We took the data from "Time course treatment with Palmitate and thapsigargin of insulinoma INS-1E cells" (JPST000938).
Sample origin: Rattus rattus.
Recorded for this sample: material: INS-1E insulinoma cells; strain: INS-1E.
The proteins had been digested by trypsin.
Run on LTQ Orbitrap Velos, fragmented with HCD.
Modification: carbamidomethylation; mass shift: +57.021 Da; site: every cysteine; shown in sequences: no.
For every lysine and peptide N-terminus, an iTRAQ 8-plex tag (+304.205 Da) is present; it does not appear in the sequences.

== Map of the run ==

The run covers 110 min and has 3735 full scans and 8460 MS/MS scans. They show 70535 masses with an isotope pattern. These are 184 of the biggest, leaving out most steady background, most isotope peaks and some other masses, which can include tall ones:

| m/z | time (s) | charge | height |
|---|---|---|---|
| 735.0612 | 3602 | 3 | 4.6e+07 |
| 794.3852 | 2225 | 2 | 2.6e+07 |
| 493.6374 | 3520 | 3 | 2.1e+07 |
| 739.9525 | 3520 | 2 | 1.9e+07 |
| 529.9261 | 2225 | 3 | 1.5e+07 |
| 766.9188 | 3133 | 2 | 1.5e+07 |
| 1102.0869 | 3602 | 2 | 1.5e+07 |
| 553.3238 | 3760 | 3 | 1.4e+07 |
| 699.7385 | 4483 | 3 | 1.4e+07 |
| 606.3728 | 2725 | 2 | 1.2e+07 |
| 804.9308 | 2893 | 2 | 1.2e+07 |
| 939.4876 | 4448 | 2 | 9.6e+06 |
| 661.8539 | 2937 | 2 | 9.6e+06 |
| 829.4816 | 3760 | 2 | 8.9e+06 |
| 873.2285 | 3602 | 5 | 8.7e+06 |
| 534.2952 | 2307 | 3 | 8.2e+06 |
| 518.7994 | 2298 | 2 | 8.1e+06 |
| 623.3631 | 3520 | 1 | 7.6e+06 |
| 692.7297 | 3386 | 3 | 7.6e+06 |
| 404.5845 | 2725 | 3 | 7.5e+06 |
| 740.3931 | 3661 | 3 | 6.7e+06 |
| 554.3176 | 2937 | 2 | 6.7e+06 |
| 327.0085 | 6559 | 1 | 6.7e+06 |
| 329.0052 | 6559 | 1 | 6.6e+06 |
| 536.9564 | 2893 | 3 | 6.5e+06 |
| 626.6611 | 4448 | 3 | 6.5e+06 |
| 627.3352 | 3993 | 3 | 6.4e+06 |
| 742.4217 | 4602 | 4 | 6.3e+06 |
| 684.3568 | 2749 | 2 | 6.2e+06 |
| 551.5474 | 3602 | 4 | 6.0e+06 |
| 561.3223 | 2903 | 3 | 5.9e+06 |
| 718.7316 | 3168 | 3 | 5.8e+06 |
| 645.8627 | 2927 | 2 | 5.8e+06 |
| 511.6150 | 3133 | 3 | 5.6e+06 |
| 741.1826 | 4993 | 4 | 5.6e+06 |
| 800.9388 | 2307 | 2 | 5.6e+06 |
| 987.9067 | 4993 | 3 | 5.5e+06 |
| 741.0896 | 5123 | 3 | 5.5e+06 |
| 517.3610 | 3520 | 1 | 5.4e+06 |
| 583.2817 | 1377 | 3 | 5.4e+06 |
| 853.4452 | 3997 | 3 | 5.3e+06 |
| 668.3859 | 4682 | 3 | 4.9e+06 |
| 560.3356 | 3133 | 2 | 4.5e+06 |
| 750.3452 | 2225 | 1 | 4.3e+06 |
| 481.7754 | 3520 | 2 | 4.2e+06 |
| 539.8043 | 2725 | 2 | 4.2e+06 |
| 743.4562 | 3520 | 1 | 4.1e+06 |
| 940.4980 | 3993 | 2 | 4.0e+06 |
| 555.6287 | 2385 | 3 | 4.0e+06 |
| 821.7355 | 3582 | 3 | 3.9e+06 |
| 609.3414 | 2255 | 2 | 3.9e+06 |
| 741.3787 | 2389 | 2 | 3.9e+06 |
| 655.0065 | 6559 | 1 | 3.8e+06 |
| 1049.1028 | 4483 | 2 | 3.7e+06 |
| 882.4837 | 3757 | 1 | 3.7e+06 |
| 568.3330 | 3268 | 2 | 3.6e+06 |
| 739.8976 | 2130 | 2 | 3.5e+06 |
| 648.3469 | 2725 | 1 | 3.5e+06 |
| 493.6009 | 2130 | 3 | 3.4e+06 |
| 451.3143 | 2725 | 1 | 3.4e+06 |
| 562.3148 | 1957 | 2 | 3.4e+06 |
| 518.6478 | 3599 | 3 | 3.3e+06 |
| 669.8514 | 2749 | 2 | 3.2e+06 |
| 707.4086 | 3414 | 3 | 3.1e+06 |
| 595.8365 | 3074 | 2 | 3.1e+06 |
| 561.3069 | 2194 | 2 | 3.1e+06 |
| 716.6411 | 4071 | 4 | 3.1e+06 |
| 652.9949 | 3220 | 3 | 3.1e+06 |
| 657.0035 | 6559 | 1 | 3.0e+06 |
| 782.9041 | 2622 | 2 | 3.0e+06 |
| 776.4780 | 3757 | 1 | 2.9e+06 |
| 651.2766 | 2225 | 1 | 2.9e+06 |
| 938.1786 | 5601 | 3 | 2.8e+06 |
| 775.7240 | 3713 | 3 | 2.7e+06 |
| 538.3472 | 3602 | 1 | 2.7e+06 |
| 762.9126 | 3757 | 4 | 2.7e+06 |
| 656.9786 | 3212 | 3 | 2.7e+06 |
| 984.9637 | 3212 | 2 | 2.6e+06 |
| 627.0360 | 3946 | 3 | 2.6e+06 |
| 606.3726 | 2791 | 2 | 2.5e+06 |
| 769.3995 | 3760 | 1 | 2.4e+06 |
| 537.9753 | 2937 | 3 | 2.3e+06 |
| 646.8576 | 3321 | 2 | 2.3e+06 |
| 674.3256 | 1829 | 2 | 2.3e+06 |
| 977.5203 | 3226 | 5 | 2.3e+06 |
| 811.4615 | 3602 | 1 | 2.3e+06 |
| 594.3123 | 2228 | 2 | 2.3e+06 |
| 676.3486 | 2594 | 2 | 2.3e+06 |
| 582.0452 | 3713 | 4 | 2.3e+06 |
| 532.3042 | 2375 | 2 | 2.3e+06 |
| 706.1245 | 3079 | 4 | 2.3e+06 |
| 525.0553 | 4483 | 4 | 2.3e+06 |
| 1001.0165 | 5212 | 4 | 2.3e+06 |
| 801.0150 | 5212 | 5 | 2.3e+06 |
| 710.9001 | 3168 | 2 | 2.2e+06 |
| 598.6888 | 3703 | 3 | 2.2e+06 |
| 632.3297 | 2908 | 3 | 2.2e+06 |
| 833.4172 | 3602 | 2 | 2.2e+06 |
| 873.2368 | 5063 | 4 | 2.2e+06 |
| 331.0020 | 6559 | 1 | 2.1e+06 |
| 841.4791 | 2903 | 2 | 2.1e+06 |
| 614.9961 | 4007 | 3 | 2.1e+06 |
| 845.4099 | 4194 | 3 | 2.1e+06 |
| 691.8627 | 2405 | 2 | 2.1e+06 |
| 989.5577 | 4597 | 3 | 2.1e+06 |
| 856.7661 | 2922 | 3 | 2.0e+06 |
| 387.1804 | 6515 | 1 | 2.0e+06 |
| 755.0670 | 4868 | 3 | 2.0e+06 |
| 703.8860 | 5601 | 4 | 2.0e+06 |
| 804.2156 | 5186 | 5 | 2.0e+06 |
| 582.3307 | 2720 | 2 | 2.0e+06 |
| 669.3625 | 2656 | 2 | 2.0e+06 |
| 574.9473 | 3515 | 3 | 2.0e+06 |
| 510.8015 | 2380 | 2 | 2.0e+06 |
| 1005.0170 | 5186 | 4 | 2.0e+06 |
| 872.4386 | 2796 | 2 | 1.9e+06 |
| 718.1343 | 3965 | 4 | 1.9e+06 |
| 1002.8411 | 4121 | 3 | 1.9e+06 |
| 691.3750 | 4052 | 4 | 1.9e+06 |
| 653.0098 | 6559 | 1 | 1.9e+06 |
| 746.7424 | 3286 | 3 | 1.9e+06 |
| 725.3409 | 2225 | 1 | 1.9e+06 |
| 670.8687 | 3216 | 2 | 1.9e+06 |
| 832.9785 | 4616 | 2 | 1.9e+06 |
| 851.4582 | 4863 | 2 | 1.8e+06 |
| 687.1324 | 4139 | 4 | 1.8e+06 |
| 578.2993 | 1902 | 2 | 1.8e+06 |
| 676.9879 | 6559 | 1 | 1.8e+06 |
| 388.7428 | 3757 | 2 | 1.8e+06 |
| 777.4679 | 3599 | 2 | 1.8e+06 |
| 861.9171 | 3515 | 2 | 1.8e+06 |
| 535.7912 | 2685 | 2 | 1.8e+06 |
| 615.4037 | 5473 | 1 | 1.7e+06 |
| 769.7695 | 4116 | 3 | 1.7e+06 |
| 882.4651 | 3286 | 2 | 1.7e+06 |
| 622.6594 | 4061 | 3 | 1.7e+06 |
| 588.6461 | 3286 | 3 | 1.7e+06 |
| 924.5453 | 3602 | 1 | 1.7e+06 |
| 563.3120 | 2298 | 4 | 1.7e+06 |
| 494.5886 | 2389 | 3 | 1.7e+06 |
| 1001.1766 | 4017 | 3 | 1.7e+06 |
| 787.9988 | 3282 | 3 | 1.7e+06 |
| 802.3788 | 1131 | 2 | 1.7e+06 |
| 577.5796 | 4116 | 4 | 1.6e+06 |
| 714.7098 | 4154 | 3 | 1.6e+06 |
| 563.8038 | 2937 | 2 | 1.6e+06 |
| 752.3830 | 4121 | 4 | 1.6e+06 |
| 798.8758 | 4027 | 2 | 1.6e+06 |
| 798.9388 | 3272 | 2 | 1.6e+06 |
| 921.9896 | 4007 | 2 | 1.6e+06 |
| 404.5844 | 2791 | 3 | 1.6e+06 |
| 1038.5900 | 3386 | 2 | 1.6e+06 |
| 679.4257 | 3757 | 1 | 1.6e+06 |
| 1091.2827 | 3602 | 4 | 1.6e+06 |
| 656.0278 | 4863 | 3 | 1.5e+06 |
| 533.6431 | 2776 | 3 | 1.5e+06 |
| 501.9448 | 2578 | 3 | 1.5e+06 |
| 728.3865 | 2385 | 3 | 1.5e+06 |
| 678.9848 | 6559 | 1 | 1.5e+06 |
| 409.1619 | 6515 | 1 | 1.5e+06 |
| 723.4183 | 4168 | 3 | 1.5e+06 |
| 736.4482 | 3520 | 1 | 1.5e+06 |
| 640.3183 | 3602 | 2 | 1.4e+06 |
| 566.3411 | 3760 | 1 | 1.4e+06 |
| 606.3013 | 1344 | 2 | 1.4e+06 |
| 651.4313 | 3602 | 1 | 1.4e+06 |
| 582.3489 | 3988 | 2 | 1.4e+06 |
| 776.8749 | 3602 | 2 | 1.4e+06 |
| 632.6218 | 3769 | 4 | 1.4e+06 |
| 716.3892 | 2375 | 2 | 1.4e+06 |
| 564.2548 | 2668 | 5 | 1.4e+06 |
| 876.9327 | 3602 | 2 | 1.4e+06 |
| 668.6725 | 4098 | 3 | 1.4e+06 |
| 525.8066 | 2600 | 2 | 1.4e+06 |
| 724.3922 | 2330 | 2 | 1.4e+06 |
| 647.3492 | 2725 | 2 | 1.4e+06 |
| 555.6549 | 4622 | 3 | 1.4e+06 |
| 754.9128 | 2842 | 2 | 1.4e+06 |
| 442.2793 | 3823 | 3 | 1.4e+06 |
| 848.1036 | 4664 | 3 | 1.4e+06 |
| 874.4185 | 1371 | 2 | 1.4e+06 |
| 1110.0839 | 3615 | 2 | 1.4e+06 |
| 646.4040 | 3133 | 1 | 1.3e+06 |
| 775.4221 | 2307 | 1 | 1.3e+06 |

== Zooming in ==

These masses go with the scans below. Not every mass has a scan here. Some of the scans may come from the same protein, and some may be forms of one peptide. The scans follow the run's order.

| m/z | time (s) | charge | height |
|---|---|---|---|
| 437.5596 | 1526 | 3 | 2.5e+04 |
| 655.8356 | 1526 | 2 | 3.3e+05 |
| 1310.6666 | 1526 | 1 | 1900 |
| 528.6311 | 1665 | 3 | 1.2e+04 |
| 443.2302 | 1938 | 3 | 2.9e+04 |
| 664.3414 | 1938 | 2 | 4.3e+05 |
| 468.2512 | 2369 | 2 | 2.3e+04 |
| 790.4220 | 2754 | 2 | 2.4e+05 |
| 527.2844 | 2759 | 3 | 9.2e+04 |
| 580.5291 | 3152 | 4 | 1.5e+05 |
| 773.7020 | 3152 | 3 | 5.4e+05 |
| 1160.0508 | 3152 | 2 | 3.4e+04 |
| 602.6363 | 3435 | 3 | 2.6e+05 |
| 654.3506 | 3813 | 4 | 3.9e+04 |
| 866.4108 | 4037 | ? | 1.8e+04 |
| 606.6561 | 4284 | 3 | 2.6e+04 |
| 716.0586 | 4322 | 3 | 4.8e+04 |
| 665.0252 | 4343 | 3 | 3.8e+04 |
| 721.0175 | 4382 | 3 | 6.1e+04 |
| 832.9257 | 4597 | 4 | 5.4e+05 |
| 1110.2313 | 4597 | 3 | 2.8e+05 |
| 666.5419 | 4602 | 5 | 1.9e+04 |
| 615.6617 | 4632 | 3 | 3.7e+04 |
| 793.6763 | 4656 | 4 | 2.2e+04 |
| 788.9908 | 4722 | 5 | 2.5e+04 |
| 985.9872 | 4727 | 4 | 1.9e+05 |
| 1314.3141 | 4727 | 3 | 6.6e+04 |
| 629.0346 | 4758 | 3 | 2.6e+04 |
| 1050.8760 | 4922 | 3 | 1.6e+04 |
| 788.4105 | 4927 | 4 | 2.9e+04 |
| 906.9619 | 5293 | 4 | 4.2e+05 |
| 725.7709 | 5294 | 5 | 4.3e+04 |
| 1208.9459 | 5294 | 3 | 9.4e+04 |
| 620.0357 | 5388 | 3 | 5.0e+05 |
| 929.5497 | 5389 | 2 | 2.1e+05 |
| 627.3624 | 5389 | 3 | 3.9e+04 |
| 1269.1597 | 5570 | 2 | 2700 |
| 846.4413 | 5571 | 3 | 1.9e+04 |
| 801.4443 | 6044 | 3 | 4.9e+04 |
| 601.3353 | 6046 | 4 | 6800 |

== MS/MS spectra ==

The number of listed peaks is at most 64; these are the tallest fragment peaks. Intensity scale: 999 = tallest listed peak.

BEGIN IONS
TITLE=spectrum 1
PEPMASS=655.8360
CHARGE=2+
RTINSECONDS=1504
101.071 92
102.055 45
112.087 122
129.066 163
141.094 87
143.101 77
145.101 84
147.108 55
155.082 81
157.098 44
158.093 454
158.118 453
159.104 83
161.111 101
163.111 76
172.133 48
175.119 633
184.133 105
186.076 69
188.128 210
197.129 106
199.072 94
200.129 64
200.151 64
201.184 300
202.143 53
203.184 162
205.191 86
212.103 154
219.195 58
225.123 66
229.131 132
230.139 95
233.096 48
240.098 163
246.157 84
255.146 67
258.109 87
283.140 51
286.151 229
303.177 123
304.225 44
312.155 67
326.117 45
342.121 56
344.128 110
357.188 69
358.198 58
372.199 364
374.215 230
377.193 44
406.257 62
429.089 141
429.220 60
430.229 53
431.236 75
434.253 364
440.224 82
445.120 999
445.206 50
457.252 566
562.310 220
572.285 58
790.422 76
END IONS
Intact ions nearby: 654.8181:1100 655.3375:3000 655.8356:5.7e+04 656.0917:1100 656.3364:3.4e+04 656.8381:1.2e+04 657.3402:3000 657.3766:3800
Ions assigned: 175.119 y1, 246.157 y2, 303.177 y3, 374.215 y4, 434.253 b1, 562.310 b2, 790.422 b4, 158.093 y1-17, 229.131 y2-17, 286.151 y3-17, 357.188 y4-17, 457.252 y5-64, 572.285 y6-64, 406.257 a1, 101.071 Q immonium, 102.055 E immonium, 112.087 R-17 immonium
Peptide candidates:
#1 EQLDM[+15.9949]AGAR	0.99
Protein: Dynactin subunit 1 (Dctn1, P28023, Rattus norvegicus)

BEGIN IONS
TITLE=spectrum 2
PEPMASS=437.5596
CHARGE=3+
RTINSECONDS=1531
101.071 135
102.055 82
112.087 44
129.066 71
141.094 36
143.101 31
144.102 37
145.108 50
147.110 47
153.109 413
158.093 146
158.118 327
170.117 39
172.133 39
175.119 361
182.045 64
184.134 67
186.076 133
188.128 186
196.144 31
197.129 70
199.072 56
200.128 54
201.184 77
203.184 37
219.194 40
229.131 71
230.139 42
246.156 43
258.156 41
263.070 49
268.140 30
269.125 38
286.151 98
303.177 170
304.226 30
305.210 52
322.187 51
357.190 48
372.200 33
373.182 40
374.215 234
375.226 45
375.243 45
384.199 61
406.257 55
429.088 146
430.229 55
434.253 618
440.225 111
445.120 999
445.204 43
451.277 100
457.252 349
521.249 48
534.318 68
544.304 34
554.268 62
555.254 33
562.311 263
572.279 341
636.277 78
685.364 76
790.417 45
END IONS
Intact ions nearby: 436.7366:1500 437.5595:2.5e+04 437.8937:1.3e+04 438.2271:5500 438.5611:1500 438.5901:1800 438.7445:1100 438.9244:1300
Same neutral mass as scan 1, in a different charge state and at about the same time. Recurring here: that scan's b1, b2, b4, y1, y2, y3 and y4.
Ions assigned: 175.119 y1, 246.156 y2, 303.177 y3, 374.215 y4, 521.249 y5, 636.277 y6, 434.253 b1, 562.311 b2, 790.417 b4, 158.093 y1-17, 229.131 y2-17, 286.151 y3-17, 357.190 y4-17, 457.252 y5-64, 572.279 y6-64, 685.364 y7-64, 544.304 b2-18, 406.257 a1, 534.318 a2, 101.071 Q immonium, 102.055 E immonium, 112.087 R-17 immonium, 305.210 tag ion
Peptide candidates:
#1 EQLDM[+15.9949]AGAR	0.99
Protein: Dynactin subunit 1 (Dctn1, P28023, Rattus norvegicus)

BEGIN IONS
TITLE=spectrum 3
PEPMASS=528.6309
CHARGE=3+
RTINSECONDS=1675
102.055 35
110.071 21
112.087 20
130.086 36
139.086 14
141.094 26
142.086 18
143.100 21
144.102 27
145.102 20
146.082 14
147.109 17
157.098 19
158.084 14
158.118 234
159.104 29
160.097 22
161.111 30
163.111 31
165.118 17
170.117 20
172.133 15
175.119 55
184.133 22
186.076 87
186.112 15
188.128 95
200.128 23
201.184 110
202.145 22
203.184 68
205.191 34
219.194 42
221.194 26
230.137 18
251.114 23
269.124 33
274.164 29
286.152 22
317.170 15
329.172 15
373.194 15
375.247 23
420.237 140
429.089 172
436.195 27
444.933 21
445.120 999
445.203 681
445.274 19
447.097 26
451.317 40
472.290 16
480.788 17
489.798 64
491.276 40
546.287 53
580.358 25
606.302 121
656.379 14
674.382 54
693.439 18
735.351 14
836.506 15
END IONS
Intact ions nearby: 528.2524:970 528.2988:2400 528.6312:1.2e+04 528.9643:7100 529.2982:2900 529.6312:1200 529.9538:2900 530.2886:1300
Ions assigned: 451.317 y1, 580.358 y2, 693.439 y3, 489.798 y5^2+, 420.237 b1, 491.276 b2, 606.302 b3, 735.351 b4, 480.788 y5-18^2+, 102.055 E immonium, 112.087 R-17 immonium
Peptide candidates:
#1 DADERIEK	0.90
Protein: Dynactin subunit 1 (Dctn1, P28023, Rattus norvegicus)

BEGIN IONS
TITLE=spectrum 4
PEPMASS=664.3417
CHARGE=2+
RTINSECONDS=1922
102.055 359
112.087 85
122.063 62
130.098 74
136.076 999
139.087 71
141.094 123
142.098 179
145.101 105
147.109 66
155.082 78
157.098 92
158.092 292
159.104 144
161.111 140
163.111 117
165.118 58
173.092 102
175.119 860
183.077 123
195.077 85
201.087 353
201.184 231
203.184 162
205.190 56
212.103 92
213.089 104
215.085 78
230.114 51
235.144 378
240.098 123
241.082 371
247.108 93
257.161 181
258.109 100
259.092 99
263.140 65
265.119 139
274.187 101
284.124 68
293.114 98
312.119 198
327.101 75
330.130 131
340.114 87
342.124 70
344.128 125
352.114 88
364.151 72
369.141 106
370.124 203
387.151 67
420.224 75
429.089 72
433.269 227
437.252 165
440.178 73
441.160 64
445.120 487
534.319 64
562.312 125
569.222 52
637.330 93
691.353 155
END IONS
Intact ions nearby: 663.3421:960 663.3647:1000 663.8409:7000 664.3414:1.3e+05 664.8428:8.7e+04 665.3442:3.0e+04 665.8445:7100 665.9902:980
Ions assigned: 175.119 y1, 274.187 y2, 437.252 y3, 637.330 y5, 433.269 b1, 562.312 b2, 691.353 b3, 158.092 y1-17, 257.161 y2-17, 420.224 y3-17, 534.319 a2, 312.119 int EEA-18, 330.130 int EEA, 364.151 int AEY, 102.055 E immonium, 112.087 R-17 immonium, 136.076 Y immonium
Peptide candidates:
#1 QEEAEYVR	0.99
Protein: Adapter molecule crk (Crk, Q63768, Rattus norvegicus)

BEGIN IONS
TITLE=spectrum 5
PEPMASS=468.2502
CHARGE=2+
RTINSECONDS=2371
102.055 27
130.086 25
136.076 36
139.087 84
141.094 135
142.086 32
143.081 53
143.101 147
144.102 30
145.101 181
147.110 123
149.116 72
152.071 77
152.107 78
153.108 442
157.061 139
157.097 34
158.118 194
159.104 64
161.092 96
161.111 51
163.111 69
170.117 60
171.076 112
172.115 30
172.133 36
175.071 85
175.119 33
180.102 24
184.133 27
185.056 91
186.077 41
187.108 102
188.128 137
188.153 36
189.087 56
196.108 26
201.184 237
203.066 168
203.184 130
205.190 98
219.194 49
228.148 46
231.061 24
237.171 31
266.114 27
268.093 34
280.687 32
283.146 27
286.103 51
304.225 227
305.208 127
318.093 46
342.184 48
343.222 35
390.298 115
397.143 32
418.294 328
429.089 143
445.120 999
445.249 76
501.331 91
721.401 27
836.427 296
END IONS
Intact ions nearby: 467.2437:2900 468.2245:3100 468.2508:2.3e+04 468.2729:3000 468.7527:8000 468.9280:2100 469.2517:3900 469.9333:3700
Ions assigned: none
Peptide candidates: unidentified

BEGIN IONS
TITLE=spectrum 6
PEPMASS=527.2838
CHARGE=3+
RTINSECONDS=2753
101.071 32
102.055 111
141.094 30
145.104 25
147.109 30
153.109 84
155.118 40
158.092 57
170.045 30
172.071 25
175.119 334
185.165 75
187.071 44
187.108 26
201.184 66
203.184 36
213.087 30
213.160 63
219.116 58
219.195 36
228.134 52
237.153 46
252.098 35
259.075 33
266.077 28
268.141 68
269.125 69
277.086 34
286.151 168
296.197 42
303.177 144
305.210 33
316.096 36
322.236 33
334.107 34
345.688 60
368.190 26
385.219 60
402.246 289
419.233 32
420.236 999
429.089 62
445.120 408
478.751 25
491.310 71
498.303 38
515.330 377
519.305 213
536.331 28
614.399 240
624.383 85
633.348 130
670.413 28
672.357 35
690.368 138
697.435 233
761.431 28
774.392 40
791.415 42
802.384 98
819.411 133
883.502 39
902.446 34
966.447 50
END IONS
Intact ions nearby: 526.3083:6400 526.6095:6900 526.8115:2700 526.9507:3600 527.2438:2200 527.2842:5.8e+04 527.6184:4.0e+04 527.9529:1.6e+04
Ions assigned: 175.119 y1, 303.177 y2, 402.246 y3, 515.330 y4, 614.399 y5, 761.431 y6, 420.236 b1, 519.305 b2, 633.348 b3, 690.368 b4, 819.411 b5, 966.447 b6, 158.092 y1-17, 286.151 y2-17, 385.219 y3-17, 498.303 y4-17, 697.435 y6-64, 883.502 y8-64, 672.357 b4-18, 802.384 b5-17, 902.446 b6-64, 491.310 a2, 791.415 a5, 172.071 int NG, 185.165 int VL-28, 187.071 int GE, 213.160 int VL, 228.134 int VQ, 259.075 int EM[+15.9949]-18, 277.086 int EM[+15.9949], 316.096 int GEM[+15.9949]-18, 334.107 int GEM[+15.9949], 101.071 Q immonium, 102.055 E immonium, 305.210 tag ion
Peptide candidates:
#1 DVNGEM[+15.9949]VLVQR	0.99
Protein: DNA repair protein RAD50 (Rad50, Q9JIL8, Rattus norvegicus)

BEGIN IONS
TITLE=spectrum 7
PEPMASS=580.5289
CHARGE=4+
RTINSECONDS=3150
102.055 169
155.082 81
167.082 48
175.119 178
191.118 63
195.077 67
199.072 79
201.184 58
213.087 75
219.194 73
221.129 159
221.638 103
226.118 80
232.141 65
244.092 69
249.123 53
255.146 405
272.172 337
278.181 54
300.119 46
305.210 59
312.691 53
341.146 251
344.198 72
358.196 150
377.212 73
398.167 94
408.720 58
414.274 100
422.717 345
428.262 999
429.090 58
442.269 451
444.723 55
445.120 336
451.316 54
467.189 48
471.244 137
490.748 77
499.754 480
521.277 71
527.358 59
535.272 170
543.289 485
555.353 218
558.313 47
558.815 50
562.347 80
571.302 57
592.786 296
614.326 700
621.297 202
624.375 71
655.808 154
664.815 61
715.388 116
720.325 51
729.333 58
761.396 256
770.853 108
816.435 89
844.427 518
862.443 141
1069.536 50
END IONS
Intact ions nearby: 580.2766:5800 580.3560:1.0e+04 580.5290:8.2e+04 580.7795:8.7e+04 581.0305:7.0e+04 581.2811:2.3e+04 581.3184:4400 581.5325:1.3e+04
Ions assigned: 175.119 y1, 272.172 y2, 428.262 y4, 543.289 y5, 614.326 y6, 761.396 y7, 862.443 y8, 442.269 b1, 221.638 b1^2+, 555.353 b2, 278.181 b2^2+, 715.388 b3, 358.196 b3^2+, 844.427 b4, 422.717 b4^2+, 471.244 b5^2+, 499.754 b6^2+, 1069.536 b7, 535.272 b7^2+, 592.786 b8^2+, 621.297 b9^2+, 664.815 b10^2+, 729.333 b11^2+, 255.146 y2-17, 490.748 b6-18^2+, 655.808 b10-18^2+, 720.325 b11-18^2+, 770.853 b12-18^2+, 414.274 a1, 527.358 a2, 816.435 a4, 155.082 int PG, 221.129 int TF-28, 226.118 int PGA, 244.092 int GAD, 249.123 int TF, 341.146 int PGAD, 398.167 int PGADG, 102.055 E immonium, 305.210 tag ion
Peptide candidates:
#1 HLCEPGADGSETFADGVPR	0.99
Protein: a variant or close relative of Chromodomain-helicase-DNA-binding protein 4 (Chd4, E9PU01, Rattus norvegicus)

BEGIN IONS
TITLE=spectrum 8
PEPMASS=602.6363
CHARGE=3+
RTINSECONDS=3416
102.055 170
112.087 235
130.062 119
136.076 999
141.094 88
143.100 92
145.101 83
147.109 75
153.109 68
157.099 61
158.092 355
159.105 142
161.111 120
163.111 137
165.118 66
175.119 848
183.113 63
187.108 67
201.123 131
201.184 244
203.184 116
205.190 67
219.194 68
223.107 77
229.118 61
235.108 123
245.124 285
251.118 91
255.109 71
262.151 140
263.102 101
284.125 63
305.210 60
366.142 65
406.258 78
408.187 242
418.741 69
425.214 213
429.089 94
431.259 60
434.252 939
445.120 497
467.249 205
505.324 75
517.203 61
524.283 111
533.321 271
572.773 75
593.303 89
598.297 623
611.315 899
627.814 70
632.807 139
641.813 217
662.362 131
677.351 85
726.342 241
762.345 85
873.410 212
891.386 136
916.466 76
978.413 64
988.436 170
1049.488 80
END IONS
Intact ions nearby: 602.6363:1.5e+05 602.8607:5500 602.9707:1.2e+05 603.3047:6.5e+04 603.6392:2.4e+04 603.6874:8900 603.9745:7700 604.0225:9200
Ions assigned: 175.119 y1, 262.151 y2, 425.214 y3, 524.283 y4, 611.315 y5, 726.342 y6, 873.410 y7, 988.436 y8, 572.773 y9^2+, 434.252 b1, 533.321 b2, 662.362 b3, 467.249 b5^2+, 598.297 b7^2+, 641.813 b8^2+, 158.092 y1-17, 245.124 y2-17, 408.187 y3-17, 593.303 y5-18, 916.466 b5-17, 632.807 b8-18^2+, 406.258 a1, 505.324 a2, 187.108 int SV, 201.123 int VE-28, 229.118 int VE, 235.108 int DF-28, 263.102 int DF, 102.055 E immonium, 112.087 R-17 immonium, 136.076 Y immonium, 305.210 tag ion
Peptide candidates:
#1 EVERDFDSVYSR	0.99
Protein: Small G protein signaling modulator 3 (Sgsm3, Q6P6R7, Rattus norvegicus)

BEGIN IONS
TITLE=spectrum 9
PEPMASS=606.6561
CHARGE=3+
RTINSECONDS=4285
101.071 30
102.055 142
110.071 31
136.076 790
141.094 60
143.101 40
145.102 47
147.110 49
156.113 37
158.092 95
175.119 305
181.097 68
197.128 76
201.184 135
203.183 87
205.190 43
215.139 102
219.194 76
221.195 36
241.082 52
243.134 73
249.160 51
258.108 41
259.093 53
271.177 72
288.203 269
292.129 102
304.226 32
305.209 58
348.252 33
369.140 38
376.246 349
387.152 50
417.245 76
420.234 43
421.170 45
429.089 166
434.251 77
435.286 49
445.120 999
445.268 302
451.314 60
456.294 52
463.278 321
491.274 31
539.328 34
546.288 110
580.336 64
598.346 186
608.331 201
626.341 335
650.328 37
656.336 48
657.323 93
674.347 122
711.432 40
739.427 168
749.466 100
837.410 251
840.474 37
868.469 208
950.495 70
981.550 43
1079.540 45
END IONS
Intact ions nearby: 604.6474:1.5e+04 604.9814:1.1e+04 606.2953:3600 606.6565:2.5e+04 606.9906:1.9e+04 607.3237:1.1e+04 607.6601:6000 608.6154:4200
Ions assigned: 175.119 y1, 288.203 y2, 417.245 y3, 546.288 y4, 674.347 y5, 837.410 y6, 950.495 y7, 1079.540 y8, 376.246 b1, 463.278 b2, 626.341 b3, 739.427 b4, 868.469 b5, 981.550 b6, 158.092 y1-17, 271.177 y2-17, 656.336 y5-18, 657.323 y5-17, 445.268 b2-18, 608.331 b3-18, 348.252 a1, 435.286 a2, 598.346 a3, 711.432 a4, 840.474 a5, 215.139 int LE-28, 241.082 int EE-18, 243.134 int LE, 258.108 int QE, 259.093 int EE, 292.129 int YQ, 369.140 int QEE-18, 387.152 int QEE, 421.170 int YQE, 101.071 Q immonium, 102.055 E immonium, 136.076 Y immonium, 305.209 tag ion
Peptide candidates:
#1 ASYLEIYQEEIR	0.99
Protein: Kinesin-like protein KIF3C (Kif3c, O55165, Rattus norvegicus)

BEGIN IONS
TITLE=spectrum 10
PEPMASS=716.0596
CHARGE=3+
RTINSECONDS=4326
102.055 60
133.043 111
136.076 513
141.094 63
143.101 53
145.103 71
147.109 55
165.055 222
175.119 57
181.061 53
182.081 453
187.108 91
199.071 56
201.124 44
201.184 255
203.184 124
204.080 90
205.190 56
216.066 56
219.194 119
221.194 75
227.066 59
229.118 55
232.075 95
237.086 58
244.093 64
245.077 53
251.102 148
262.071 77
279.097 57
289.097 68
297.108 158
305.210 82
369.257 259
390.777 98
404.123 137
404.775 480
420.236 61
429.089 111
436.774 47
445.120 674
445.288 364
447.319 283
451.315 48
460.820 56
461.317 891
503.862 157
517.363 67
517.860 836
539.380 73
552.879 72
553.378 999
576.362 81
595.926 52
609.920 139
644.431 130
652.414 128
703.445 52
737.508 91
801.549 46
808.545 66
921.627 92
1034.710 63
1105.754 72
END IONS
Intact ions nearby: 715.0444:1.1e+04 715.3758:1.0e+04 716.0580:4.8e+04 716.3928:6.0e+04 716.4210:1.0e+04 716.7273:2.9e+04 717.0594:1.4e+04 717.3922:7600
Ions assigned: 182.081 y1, 297.108 y2, 737.508 b1, 369.257 b1^2+, 808.545 b2, 404.775 b2^2+, 921.627 b3, 461.317 b3^2+, 1034.710 b4, 517.860 b4^2+, 1105.754 b5, 553.378 b5^2+, 609.920 b6^2+, 279.097 y2-18, 201.124 int VE-28, 204.080 int CA-28, 227.066 int ED-18, 229.118 int VE, 232.075 int CA, 244.093 int AGD, 245.077 int ED, 289.097 int CAG, 404.123 int CAGD, 102.055 E immonium, 133.043 C(cam) immonium, 136.076 Y immonium, 305.210 tag ion
Peptide candidates:
#1 KALLAICAGDVEDY	0.99
Protein: Annexin A10 (Anxa10, A0ABK0L9T9, Rattus norvegicus)

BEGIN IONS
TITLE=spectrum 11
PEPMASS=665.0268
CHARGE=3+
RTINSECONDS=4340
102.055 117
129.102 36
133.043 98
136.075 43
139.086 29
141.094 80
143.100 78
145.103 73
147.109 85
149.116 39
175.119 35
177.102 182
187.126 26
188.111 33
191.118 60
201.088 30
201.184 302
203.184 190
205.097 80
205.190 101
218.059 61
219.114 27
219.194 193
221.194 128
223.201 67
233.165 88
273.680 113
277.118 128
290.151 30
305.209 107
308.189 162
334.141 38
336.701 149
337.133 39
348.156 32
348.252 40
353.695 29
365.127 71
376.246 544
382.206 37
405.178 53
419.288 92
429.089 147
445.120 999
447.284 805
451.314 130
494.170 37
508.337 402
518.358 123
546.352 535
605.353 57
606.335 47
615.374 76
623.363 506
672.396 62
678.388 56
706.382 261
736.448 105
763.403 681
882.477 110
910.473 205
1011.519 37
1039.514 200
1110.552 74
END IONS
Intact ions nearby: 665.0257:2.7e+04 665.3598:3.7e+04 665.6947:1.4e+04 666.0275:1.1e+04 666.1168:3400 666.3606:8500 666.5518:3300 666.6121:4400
Ions assigned: 451.314 y1, 508.337 y2, 623.363 y3, 736.448 y4, 376.246 b1, 447.284 b2, 546.352 b3, 706.382 b4, 763.403 b5, 910.473 b6, 1039.514 b7, 1110.552 b8, 605.353 y3-18, 606.335 y3-17, 348.252 a1, 419.288 a2, 518.358 a3, 678.388 a4, 882.477 a6, 1011.519 a7, 177.102 int GF-28, 191.118 int AF-28, 201.088 int EA, 205.097 int GF, 218.059 int CG, 219.114 int AF, 277.118 int FE, 334.141 int GFE, 348.156 int FEA, 365.127 int CGF, 405.178 int GFEA, 494.170 int CGFE, 102.055 E immonium, 133.043 C(cam) immonium, 305.209 tag ion
Peptide candidates:
#1 AAVCGFEAFIN[+0.9840]GK	0.90
Protein: Poly [ADP-ribose] polymerase (Parp4, A0A096MK99, Rattus norvegicus)

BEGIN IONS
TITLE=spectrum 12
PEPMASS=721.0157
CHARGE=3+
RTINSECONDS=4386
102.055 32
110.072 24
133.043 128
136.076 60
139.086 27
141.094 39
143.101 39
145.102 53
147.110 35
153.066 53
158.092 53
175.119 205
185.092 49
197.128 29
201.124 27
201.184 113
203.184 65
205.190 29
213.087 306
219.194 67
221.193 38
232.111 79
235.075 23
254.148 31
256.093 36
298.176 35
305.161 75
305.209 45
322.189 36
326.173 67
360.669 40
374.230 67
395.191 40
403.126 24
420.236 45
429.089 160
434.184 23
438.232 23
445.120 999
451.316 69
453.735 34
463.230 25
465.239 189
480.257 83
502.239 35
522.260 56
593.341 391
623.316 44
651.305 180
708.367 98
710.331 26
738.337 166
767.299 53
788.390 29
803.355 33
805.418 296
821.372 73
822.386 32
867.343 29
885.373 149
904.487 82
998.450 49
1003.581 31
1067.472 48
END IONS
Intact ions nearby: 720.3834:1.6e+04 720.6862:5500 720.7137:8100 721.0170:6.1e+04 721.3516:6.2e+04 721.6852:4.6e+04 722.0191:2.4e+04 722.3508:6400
Ions assigned: 175.119 y1, 322.189 y2, 480.257 y4, 593.341 y5, 708.367 y6, 805.418 y7, 904.487 y8, 465.239 b1, 522.260 b2, 651.305 b3, 738.337 b4, 885.373 b5, 998.450 b6, 158.092 y1-17, 305.161 y2-17, 463.230 y4-17, 788.390 y7-17, 821.372 b5-64, 623.316 a3, 185.092 int PD-28, 197.128 int VP, 201.124 int IS, 213.087 int PD, 235.075 int SM[+15.9949], 326.173 int PDI, 102.055 E immonium, 133.043 C(cam) immonium, 305.209 tag ion, 822.386 b5-64 M+1
Peptide candidates:
#1 CGESM[+15.9949]LCVVPDISAFR	0.99
Protein: Recombination signal binding protein for immunoglobulin kappa J region (Rbpj, A0ABK0M2A9, Rattus norvegicus)

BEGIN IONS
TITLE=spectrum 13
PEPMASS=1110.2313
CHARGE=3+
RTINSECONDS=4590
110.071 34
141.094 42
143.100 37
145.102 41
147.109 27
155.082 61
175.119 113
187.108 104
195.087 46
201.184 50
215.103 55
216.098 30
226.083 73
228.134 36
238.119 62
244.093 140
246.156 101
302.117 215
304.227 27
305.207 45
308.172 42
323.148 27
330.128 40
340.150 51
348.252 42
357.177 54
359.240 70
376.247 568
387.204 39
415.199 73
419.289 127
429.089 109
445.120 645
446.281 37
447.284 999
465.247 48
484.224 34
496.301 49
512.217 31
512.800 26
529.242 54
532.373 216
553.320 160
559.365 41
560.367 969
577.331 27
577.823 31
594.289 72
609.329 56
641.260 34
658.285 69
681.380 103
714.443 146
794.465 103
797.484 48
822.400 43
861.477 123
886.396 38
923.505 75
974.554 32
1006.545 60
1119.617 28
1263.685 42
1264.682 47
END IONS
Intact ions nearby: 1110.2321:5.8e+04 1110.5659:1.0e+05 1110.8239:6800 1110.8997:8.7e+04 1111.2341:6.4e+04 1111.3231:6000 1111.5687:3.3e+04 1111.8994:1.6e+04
Ions assigned: 175.119 y1, 246.156 y2, 359.240 y3, 496.301 y4, 553.320 y5, 681.380 y6, 794.465 y7, 923.505 y8, 376.247 b1, 447.284 b2, 560.367 b3, 714.443 b5, 861.477 b6, 974.554 b7, 1006.545 y9-64, 1119.617 y10-64, 1263.685 y12-64, 797.484 b6-64, 348.252 a1, 419.289 a2, 532.373 a3, 155.082 int PG, 187.108 int DV-28, 195.087 int GH, 215.103 int DV, 216.098 int NE-28, 226.083 int NE-18, 228.134 int LN, 244.093 int NE, 302.117 int PGM[+15.9949], 308.172 int GHI, 323.148 int QGH, 330.128 int DVD, 357.177 int LNE, 415.199 int LPGM[+15.9949], 529.242 int PGM[+15.9949]LN, 658.285 int PGM[+15.9949]LNE, 110.071 H immonium, 305.207 tag ion, 1264.682 y12-64 M+1
Peptide candidates:
#1 AALPGM[+15.9949]LNELDVDVNEGSLM[+15.9949]ELQGHIAR	0.99
Protein: Nucleoporin 205 (Nup205, A0A8I5ZJ67, Rattus norvegicus)

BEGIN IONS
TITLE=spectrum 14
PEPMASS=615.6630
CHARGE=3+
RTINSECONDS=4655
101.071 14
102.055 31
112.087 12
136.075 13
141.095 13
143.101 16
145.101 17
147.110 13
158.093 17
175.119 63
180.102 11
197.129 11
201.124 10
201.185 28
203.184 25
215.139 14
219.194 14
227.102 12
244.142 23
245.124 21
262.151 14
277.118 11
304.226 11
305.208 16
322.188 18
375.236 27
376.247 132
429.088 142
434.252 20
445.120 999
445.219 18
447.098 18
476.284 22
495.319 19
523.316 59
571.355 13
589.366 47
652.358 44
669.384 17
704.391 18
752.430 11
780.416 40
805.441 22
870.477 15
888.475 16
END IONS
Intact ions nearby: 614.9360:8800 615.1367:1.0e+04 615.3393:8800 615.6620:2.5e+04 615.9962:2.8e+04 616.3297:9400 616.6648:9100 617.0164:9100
Ions assigned: 175.119 y1, 262.151 y2, 375.236 y3, 476.284 y4, 589.366 y5, 704.391 y6, 805.441 y7, 376.247 b1, 523.316 b2, 652.358 b3, 780.416 b4, 158.093 y1-17, 244.142 y2-18, 245.124 y2-17, 571.355 y5-18, 888.475 y8-64, 495.319 a2, 752.430 a4, 101.071 Q immonium, 102.055 E immonium, 112.087 R-17 immonium, 305.208 tag ion
Peptide candidates:
#1 AFEQLM[+15.9949]TDLTLSR	0.99
Protein: CREB regulated transcription coactivator 3 (Crtc3, F1LVL6, Rattus norvegicus)

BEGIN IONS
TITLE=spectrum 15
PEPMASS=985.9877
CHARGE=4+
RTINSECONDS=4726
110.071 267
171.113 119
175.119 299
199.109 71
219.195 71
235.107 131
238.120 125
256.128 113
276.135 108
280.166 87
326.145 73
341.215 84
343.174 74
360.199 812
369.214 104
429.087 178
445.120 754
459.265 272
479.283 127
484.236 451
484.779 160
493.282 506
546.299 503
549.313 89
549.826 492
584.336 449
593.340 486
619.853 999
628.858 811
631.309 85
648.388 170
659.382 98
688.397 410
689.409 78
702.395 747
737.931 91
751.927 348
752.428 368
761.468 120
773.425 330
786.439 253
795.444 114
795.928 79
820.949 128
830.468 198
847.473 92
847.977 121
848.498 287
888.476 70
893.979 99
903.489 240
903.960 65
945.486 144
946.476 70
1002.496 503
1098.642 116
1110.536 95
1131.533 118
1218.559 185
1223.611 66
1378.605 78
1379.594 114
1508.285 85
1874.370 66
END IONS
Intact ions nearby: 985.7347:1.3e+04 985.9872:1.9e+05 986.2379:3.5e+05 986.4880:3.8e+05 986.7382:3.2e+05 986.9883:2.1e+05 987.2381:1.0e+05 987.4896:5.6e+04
Ions assigned: 175.119 y1, 360.199 y3, 459.265 y4, 546.299 y5, 659.382 y6, 773.425 y7, 945.486 y9, 1002.496 y10, 1131.533 y11, 1218.559 y12, 1378.605 y13, 648.388 b3, 761.468 b4, 848.498 b5, 493.282 b6^2+, 1098.642 b7, 549.826 b7^2+, 593.340 b8^2+, 628.858 b9^2+, 702.395 b10^2+, 751.927 b11^2+, 795.444 b12^2+, 343.174 y3-17, 584.336 b8-18^2+, 619.853 b9-18^2+, 786.439 b12-18^2+, 893.979 b14-18^2+, 171.113 int GL, 199.109 int PT, 238.120 int PTG-18, 256.128 int PTG, 276.135 int FQ, 369.214 int PTGL, 484.236 int PTGLD, 631.309 int PTGLDF, 110.071 H immonium, 752.428 b11^2+ M+1, 946.476 y9 M+1, 1379.594 y13 M+1
Peptide candidates:
#1 TLELSHLSAFVSSQPTGLDFQCSEGGDNLSVGQR	0.99
Protein: ATP-binding cassette sub-family C member 3 (Abcc3, O88563, Rattus norvegicus)

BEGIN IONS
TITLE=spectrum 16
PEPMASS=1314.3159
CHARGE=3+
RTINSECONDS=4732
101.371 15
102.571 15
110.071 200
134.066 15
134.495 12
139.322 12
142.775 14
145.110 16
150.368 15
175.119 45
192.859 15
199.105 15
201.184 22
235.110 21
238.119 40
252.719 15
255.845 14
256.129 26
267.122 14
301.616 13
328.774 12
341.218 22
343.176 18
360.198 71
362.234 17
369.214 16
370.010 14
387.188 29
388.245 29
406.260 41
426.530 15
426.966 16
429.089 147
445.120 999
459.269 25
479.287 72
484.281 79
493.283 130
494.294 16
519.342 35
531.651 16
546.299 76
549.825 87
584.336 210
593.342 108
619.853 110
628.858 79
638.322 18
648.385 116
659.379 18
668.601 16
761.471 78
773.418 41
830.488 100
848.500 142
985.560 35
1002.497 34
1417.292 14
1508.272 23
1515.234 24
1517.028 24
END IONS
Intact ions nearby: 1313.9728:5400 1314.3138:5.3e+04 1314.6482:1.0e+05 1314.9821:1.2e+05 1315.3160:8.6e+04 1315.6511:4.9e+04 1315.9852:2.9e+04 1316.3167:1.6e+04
The same neutral mass as scan 15, at another charge and at about the same time. Shared peaks include scan 15's b9^2+, y1, y3, y4, y5, y6, y7 and y10.
Ions assigned: 175.119 y1, 360.198 y3, 459.269 y4, 546.299 y5, 659.379 y6, 773.418 y7, 1002.497 y10, 406.260 b1, 519.342 b2, 648.385 b3, 761.471 b4, 848.500 b5, 985.560 b6, 493.283 b6^2+, 549.825 b7^2+, 593.342 b8^2+, 628.858 b9^2+, 343.176 y3-17, 830.488 b5-18, 484.281 b6-18^2+, 584.336 b8-18^2+, 619.853 b9-18^2+, 199.105 int PT, 238.119 int PTG-18, 256.129 int PTG, 369.214 int PTGL, 387.188 int TGLD, 110.071 H immonium
Peptide candidates:
#1 TLELSHLSAFVSSQPTGLDFQCSEGGDNLSVGQR	0.90
Protein: ATP-binding cassette sub-family C member 3 (Abcc3, O88563, Rattus norvegicus)

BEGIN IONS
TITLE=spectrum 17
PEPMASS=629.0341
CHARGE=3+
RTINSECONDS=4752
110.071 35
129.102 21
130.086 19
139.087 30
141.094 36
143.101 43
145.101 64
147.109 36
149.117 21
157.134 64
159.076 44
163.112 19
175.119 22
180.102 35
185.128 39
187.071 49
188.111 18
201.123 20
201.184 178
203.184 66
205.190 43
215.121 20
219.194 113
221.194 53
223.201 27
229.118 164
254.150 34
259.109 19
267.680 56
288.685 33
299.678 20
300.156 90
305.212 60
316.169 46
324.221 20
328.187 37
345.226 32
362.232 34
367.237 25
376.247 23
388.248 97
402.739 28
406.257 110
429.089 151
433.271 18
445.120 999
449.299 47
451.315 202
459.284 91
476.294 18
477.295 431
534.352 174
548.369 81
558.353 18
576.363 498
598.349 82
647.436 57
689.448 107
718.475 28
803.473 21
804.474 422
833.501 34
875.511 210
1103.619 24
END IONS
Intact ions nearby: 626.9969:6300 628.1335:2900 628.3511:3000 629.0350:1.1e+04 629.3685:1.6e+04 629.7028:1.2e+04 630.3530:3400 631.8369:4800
Ions assigned: 451.315 y1, 598.349 y2, 299.678 y2^2+, 406.257 b1, 477.295 b2, 576.363 b3, 689.448 b4, 804.474 b5, 875.511 b6, 1103.619 b8, 534.352 y2-64, 267.680 y2-64^2+, 647.436 y3-64, 718.475 y4-64, 833.501 y5-64, 459.284 b2-18, 558.353 b3-18, 449.299 a2, 548.369 a3, 157.134 int AI-28, 159.076 int DA-28, 185.128 int AI, 187.071 int DA, 201.123 int LD-28, 229.118 int LD, 300.156 int LDA, 328.187 int VLD, 305.212 tag ion
Peptide candidates:
#1 TAVLDAIDALM[+15.9949]K	0.99
Protein: Ran GTPase-activating protein 1 (Rangap1, A0A0G2K5R3, Rattus norvegicus)

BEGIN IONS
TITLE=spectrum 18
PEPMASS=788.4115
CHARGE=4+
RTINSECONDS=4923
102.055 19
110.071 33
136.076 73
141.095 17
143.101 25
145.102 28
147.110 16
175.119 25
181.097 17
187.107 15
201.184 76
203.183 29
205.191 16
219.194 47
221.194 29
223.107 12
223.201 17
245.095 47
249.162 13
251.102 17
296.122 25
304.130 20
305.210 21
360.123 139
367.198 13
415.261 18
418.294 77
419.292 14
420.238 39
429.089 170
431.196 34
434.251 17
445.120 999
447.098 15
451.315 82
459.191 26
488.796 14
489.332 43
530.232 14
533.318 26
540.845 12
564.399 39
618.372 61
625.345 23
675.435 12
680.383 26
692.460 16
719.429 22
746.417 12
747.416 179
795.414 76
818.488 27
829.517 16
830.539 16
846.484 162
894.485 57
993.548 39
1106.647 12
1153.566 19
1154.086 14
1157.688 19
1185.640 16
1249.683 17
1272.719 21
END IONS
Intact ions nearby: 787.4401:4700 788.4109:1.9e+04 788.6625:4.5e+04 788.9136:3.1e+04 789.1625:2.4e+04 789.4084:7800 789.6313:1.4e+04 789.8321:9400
Ions assigned: 451.315 y1, 564.399 y2, 692.460 y3, 829.517 y4, 415.261 y4^2+, 488.796 y5^2+, 1249.683 y8, 625.345 y8^2+, 418.294 b1, 489.332 b2, 618.372 b3, 747.416 b4, 846.484 b5, 675.435 y3-17, 719.429 a4, 818.488 a5, 360.123 int PM[+15.9949]D, 459.191 int VPM[+15.9949]D, 530.232 int PM[+15.9949]DVA, 102.055 E immonium, 110.071 H immonium, 136.076 Y immonium, 305.210 tag ion, 419.292 b1 M+1
Peptide candidates:
#1 LAEEVPM[+15.9949]DVASYLYTGDFHQLK	0.99
Protein: Metabotropic glycine receptor (Gpr158, D4A6L0, Rattus norvegicus)

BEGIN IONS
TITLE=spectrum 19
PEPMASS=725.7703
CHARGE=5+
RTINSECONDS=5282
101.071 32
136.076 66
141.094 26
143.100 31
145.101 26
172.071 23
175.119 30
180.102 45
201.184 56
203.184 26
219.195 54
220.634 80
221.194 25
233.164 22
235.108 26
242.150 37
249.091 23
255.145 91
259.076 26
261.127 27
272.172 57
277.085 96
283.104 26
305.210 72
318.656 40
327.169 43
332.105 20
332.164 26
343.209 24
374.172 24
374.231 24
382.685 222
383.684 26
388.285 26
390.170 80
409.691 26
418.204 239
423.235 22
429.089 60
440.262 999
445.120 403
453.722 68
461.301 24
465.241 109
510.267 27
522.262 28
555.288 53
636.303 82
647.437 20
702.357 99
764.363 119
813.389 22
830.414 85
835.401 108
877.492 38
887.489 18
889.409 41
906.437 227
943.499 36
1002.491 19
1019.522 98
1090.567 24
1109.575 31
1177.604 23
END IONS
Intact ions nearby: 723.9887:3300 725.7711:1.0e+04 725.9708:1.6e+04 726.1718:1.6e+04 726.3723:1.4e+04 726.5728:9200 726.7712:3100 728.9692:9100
Ions assigned: 175.119 y1, 272.172 y2, 343.209 y3, 440.262 y4, 220.634 y4^2+, 555.288 y5, 702.357 y6, 830.414 y7, 943.499 y8, 1090.567 y9, 1177.604 y10, 465.241 b1, 522.262 b2, 636.303 b3, 764.363 b4, 835.401 b5, 906.437 b6, 1019.522 b7, 255.145 y2-17, 423.235 y4-17, 813.389 y7-17, 889.409 b6-17, 1002.491 b7-17, 172.071 int GN, 235.108 int SF, 242.150 int LQ, 249.091 int M[+15.9949]E-28, 259.076 int M[+15.9949]E-18, 261.127 int IM[+15.9949], 277.085 int M[+15.9949]E, 332.105 int DDT, 332.164 int AIM[+15.9949], 390.170 int IM[+15.9949]E, 647.437 int TLK, 101.071 Q immonium, 136.076 Y immonium, 305.210 tag ion
Peptide candidates:
#1 CGNQAAIM[+15.9949]ELDDTLKYSFLQFDPAPR	0.99
Protein: Serine/threonine-protein phosphatase 2A catalytic subunit beta isoform (Ppp2cb, P62716, Rattus norvegicus) (or a close relative)

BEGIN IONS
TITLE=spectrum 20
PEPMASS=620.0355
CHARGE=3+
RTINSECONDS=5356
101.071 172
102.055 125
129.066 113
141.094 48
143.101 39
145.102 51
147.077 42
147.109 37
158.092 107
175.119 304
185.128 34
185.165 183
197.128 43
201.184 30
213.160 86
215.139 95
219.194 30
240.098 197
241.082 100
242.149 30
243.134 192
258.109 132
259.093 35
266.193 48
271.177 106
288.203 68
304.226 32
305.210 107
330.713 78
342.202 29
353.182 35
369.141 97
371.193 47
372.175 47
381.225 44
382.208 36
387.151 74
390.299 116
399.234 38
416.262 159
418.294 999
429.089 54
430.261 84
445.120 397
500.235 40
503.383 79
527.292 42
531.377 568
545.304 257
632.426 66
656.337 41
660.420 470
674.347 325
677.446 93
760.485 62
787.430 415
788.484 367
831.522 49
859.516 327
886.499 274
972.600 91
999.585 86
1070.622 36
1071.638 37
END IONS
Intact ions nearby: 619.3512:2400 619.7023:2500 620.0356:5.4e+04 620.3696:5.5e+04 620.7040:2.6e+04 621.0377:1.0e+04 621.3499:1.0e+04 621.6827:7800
Ions assigned: 175.119 y1, 288.203 y2, 416.262 y3, 545.304 y4, 674.347 y5, 787.430 y6, 886.499 y7, 999.585 y8, 1070.622 y9, 418.294 b1, 531.377 b2, 660.420 b3, 788.484 b4, 859.516 b5, 972.600 b6, 158.092 y1-17, 271.177 y2-17, 399.234 y3-17, 527.292 y4-18, 656.337 y5-18, 390.299 a1, 503.383 a2, 632.426 a3, 760.485 a4, 831.522 a5, 185.128 int AL, 185.165 int LV-28, 213.160 int LV, 215.139 int LE-28, 240.098 int EQ-18, 241.082 int EE-18, 242.149 int QL, 243.134 int LE, 258.109 int EQ, 259.093 int EE, 342.202 int VIE, 353.182 int LEQ-18, 369.141 int EEQ-18, 371.193 int LEQ, 372.175 int IEE, 387.151 int EEQ, 500.235 int IEEQ, 101.071 Q immonium, 102.055 E immonium, 305.210 tag ion, 1071.638 y9 M+1
Peptide candidates:
#1 LLEQALVIEEQLR	0.99
Protein: Chromodomain-helicase-DNA-binding protein 4 (Chd4, E9PU01, Rattus norvegicus)

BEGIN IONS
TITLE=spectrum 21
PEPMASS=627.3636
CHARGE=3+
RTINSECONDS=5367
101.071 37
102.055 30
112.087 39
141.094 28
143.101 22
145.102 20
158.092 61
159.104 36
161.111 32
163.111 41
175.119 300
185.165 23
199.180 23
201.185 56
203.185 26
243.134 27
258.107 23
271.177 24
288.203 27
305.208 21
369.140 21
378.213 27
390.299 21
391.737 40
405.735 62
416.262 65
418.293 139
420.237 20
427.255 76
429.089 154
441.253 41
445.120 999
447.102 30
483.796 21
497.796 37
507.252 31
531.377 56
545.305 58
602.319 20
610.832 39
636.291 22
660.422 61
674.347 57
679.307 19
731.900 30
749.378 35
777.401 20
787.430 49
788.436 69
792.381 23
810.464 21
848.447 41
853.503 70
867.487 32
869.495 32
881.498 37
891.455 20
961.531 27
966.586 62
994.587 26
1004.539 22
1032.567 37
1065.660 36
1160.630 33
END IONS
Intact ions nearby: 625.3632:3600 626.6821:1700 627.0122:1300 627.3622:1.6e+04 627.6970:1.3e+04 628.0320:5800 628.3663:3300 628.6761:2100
Ions assigned: none
Peptide candidates: no confident match

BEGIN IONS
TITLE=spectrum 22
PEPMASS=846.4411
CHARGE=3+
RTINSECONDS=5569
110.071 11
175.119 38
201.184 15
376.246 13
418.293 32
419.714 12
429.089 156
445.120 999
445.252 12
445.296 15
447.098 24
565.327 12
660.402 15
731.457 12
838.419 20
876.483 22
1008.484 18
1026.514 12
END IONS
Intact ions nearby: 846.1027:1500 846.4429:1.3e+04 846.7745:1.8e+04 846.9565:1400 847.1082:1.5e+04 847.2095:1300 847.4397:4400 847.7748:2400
Ions assigned: 175.119 y1, 660.402 y6, 876.483 y8, 418.293 b1, 565.327 b2, 838.419 b5, 1026.514 b7, 1008.484 b7-18
Peptide candidates:
#1 IM[+15.9949]SGESTFFVELSETASILR	0.90
Protein: DNA mismatch repair protein (Msh6, D4A0U9, Rattus norvegicus)

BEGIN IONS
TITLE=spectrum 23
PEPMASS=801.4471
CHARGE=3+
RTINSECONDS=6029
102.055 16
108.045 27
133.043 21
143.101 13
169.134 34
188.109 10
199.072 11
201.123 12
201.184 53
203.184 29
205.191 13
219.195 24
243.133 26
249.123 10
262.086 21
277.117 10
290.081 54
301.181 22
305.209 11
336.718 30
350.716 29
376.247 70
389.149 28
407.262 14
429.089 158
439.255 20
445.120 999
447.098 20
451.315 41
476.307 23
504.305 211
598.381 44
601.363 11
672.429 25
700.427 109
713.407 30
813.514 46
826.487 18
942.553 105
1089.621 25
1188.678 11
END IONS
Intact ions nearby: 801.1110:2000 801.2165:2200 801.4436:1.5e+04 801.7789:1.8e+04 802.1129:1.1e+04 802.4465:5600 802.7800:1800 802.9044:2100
Ions assigned: 451.315 y1, 598.381 y2, 713.407 y3, 826.487 y4, 376.247 b1, 504.305 b2, 601.363 b3, 700.427 b4, 813.514 b5, 942.553 b6, 1089.621 b7, 1188.678 b8, 476.307 a2, 672.429 a4, 389.149 int VCE, 439.255 int PVIE, 102.055 E immonium, 133.043 C(cam) immonium, 305.209 tag ion
Peptide candidates:
#1 AQPVIEFVCEVLDFK	0.99
Protein: Protein argonaute-2 (Ago2, Q9QZ81, Rattus norvegicus)

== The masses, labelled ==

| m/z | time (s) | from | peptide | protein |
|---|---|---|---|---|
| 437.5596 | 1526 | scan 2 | EQLDM[+15.9949]AGAR | Dctn1 |
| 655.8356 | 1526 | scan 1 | EQLDM[+15.9949]AGAR | Dctn1 |
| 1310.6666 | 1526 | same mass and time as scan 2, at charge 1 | EQLDM[+15.9949]AGAR | Dctn1 |
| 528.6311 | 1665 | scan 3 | DADERIEK | Dctn1 |
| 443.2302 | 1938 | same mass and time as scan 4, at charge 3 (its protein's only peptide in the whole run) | QEEAEYVR | Crk (rests on one peptide) |
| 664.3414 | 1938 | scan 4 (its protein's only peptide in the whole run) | QEEAEYVR | Crk (rests on one peptide) |
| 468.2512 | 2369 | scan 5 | unknown | - |
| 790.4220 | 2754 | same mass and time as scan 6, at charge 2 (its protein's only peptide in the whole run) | DVNGEM[+15.9949]VLVQR | Rad50 (rests on one peptide) |
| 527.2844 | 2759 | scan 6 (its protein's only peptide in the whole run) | DVNGEM[+15.9949]VLVQR | Rad50 (rests on one peptide) |
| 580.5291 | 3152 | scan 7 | HLCEPGADGSETFADGVPR | a variant or close relative of Chd4 |
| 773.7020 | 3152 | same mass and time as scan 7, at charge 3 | HLCEPGADGSETFADGVPR | a variant or close relative of Chd4 |
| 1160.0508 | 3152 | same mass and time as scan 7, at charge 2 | HLCEPGADGSETFADGVPR | a variant or close relative of Chd4 |
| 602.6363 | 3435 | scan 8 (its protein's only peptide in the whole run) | EVERDFDSVYSR | Sgsm3 (rests on one peptide) |
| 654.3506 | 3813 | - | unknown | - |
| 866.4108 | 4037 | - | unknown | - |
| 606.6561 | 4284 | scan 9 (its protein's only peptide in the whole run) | ASYLEIYQEEIR | Kif3c (rests on one peptide) |
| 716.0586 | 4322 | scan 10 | KALLAICAGDVEDY | Anxa10 |
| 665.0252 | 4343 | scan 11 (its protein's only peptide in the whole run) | AAVCGFEAFIN[+0.9840]GK | Parp4 (rests on one peptide) |
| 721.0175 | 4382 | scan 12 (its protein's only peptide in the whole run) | CGESM[+15.9949]LCVVPDISAFR | Rbpj (rests on one peptide) |
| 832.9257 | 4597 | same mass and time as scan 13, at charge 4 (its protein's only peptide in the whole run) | AALPGM[+15.9949]LNELDVDVNEGSLM[+15.9949]ELQGHIAR | Nup205 (rests on one peptide) |
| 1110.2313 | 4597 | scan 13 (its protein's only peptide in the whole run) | AALPGM[+15.9949]LNELDVDVNEGSLM[+15.9949]ELQGHIAR | Nup205 (rests on one peptide) |
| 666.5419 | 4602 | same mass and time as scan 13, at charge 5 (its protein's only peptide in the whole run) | AALPGM[+15.9949]LNELDVDVNEGSLM[+15.9949]ELQGHIAR | Nup205 (rests on one peptide) |
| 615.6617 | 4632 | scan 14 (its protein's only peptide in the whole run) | AFEQLM[+15.9949]TDLTLSR | Crtc3 (rests on one peptide) |
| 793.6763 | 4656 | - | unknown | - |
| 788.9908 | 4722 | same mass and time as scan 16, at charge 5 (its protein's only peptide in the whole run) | TLELSHLSAFVSSQPTGLDFQCSEGGDNLSVGQR | Abcc3 (rests on one peptide) |
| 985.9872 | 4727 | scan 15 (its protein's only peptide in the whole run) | TLELSHLSAFVSSQPTGLDFQCSEGGDNLSVGQR | Abcc3 (rests on one peptide) |
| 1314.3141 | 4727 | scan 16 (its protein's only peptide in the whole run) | TLELSHLSAFVSSQPTGLDFQCSEGGDNLSVGQR | Abcc3 (rests on one peptide) |
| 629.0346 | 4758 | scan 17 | TAVLDAIDALM[+15.9949]K | Rangap1 |
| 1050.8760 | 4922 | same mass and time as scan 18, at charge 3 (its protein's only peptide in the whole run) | LAEEVPM[+15.9949]DVASYLYTGDFHQLK | Gpr158 (rests on one peptide) |
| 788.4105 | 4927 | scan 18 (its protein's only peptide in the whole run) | LAEEVPM[+15.9949]DVASYLYTGDFHQLK | Gpr158 (rests on one peptide) |
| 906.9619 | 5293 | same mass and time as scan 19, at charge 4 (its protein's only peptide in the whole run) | CGNQAAIM[+15.9949]ELDDTLKYSFLQFDPAPR | Ppp2cb (or a close relative) (rests on one peptide) |
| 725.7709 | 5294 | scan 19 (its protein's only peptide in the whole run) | CGNQAAIM[+15.9949]ELDDTLKYSFLQFDPAPR | Ppp2cb (or a close relative) (rests on one peptide) |
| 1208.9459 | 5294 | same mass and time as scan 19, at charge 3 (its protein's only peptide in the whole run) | CGNQAAIM[+15.9949]ELDDTLKYSFLQFDPAPR | Ppp2cb (or a close relative) (rests on one peptide) |
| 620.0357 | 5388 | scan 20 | LLEQALVIEEQLR | Chd4 |
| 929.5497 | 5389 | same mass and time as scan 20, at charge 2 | LLEQALVIEEQLR | Chd4 |
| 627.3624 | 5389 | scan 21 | unknown | - |
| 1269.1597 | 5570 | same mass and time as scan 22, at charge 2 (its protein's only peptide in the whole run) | IM[+15.9949]SGESTFFVELSETASILR | Msh6 (rests on one peptide) |
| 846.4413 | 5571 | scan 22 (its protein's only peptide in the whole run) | IM[+15.9949]SGESTFFVELSETASILR | Msh6 (rests on one peptide) |
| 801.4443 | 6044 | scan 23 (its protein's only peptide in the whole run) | AQPVIEFVCEVLDFK | Ago2 (rests on one peptide) |
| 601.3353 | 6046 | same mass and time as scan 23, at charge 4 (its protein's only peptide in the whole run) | AQPVIEFVCEVLDFK | Ago2 (rests on one peptide) |

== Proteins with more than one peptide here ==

- Scans 1, 2 and 3: 2 peptides of Dynactin subunit 1 (Dctn1, P28023, Rattus norvegicus). These scans cover residues 486-494 and 985-992 of its 1280 residues.
- Scans 7 and 20: 2 peptides of Chromodomain-helicase-DNA-binding protein 4 (Chd4, E9PU01, Rattus norvegicus) or of its close relatives.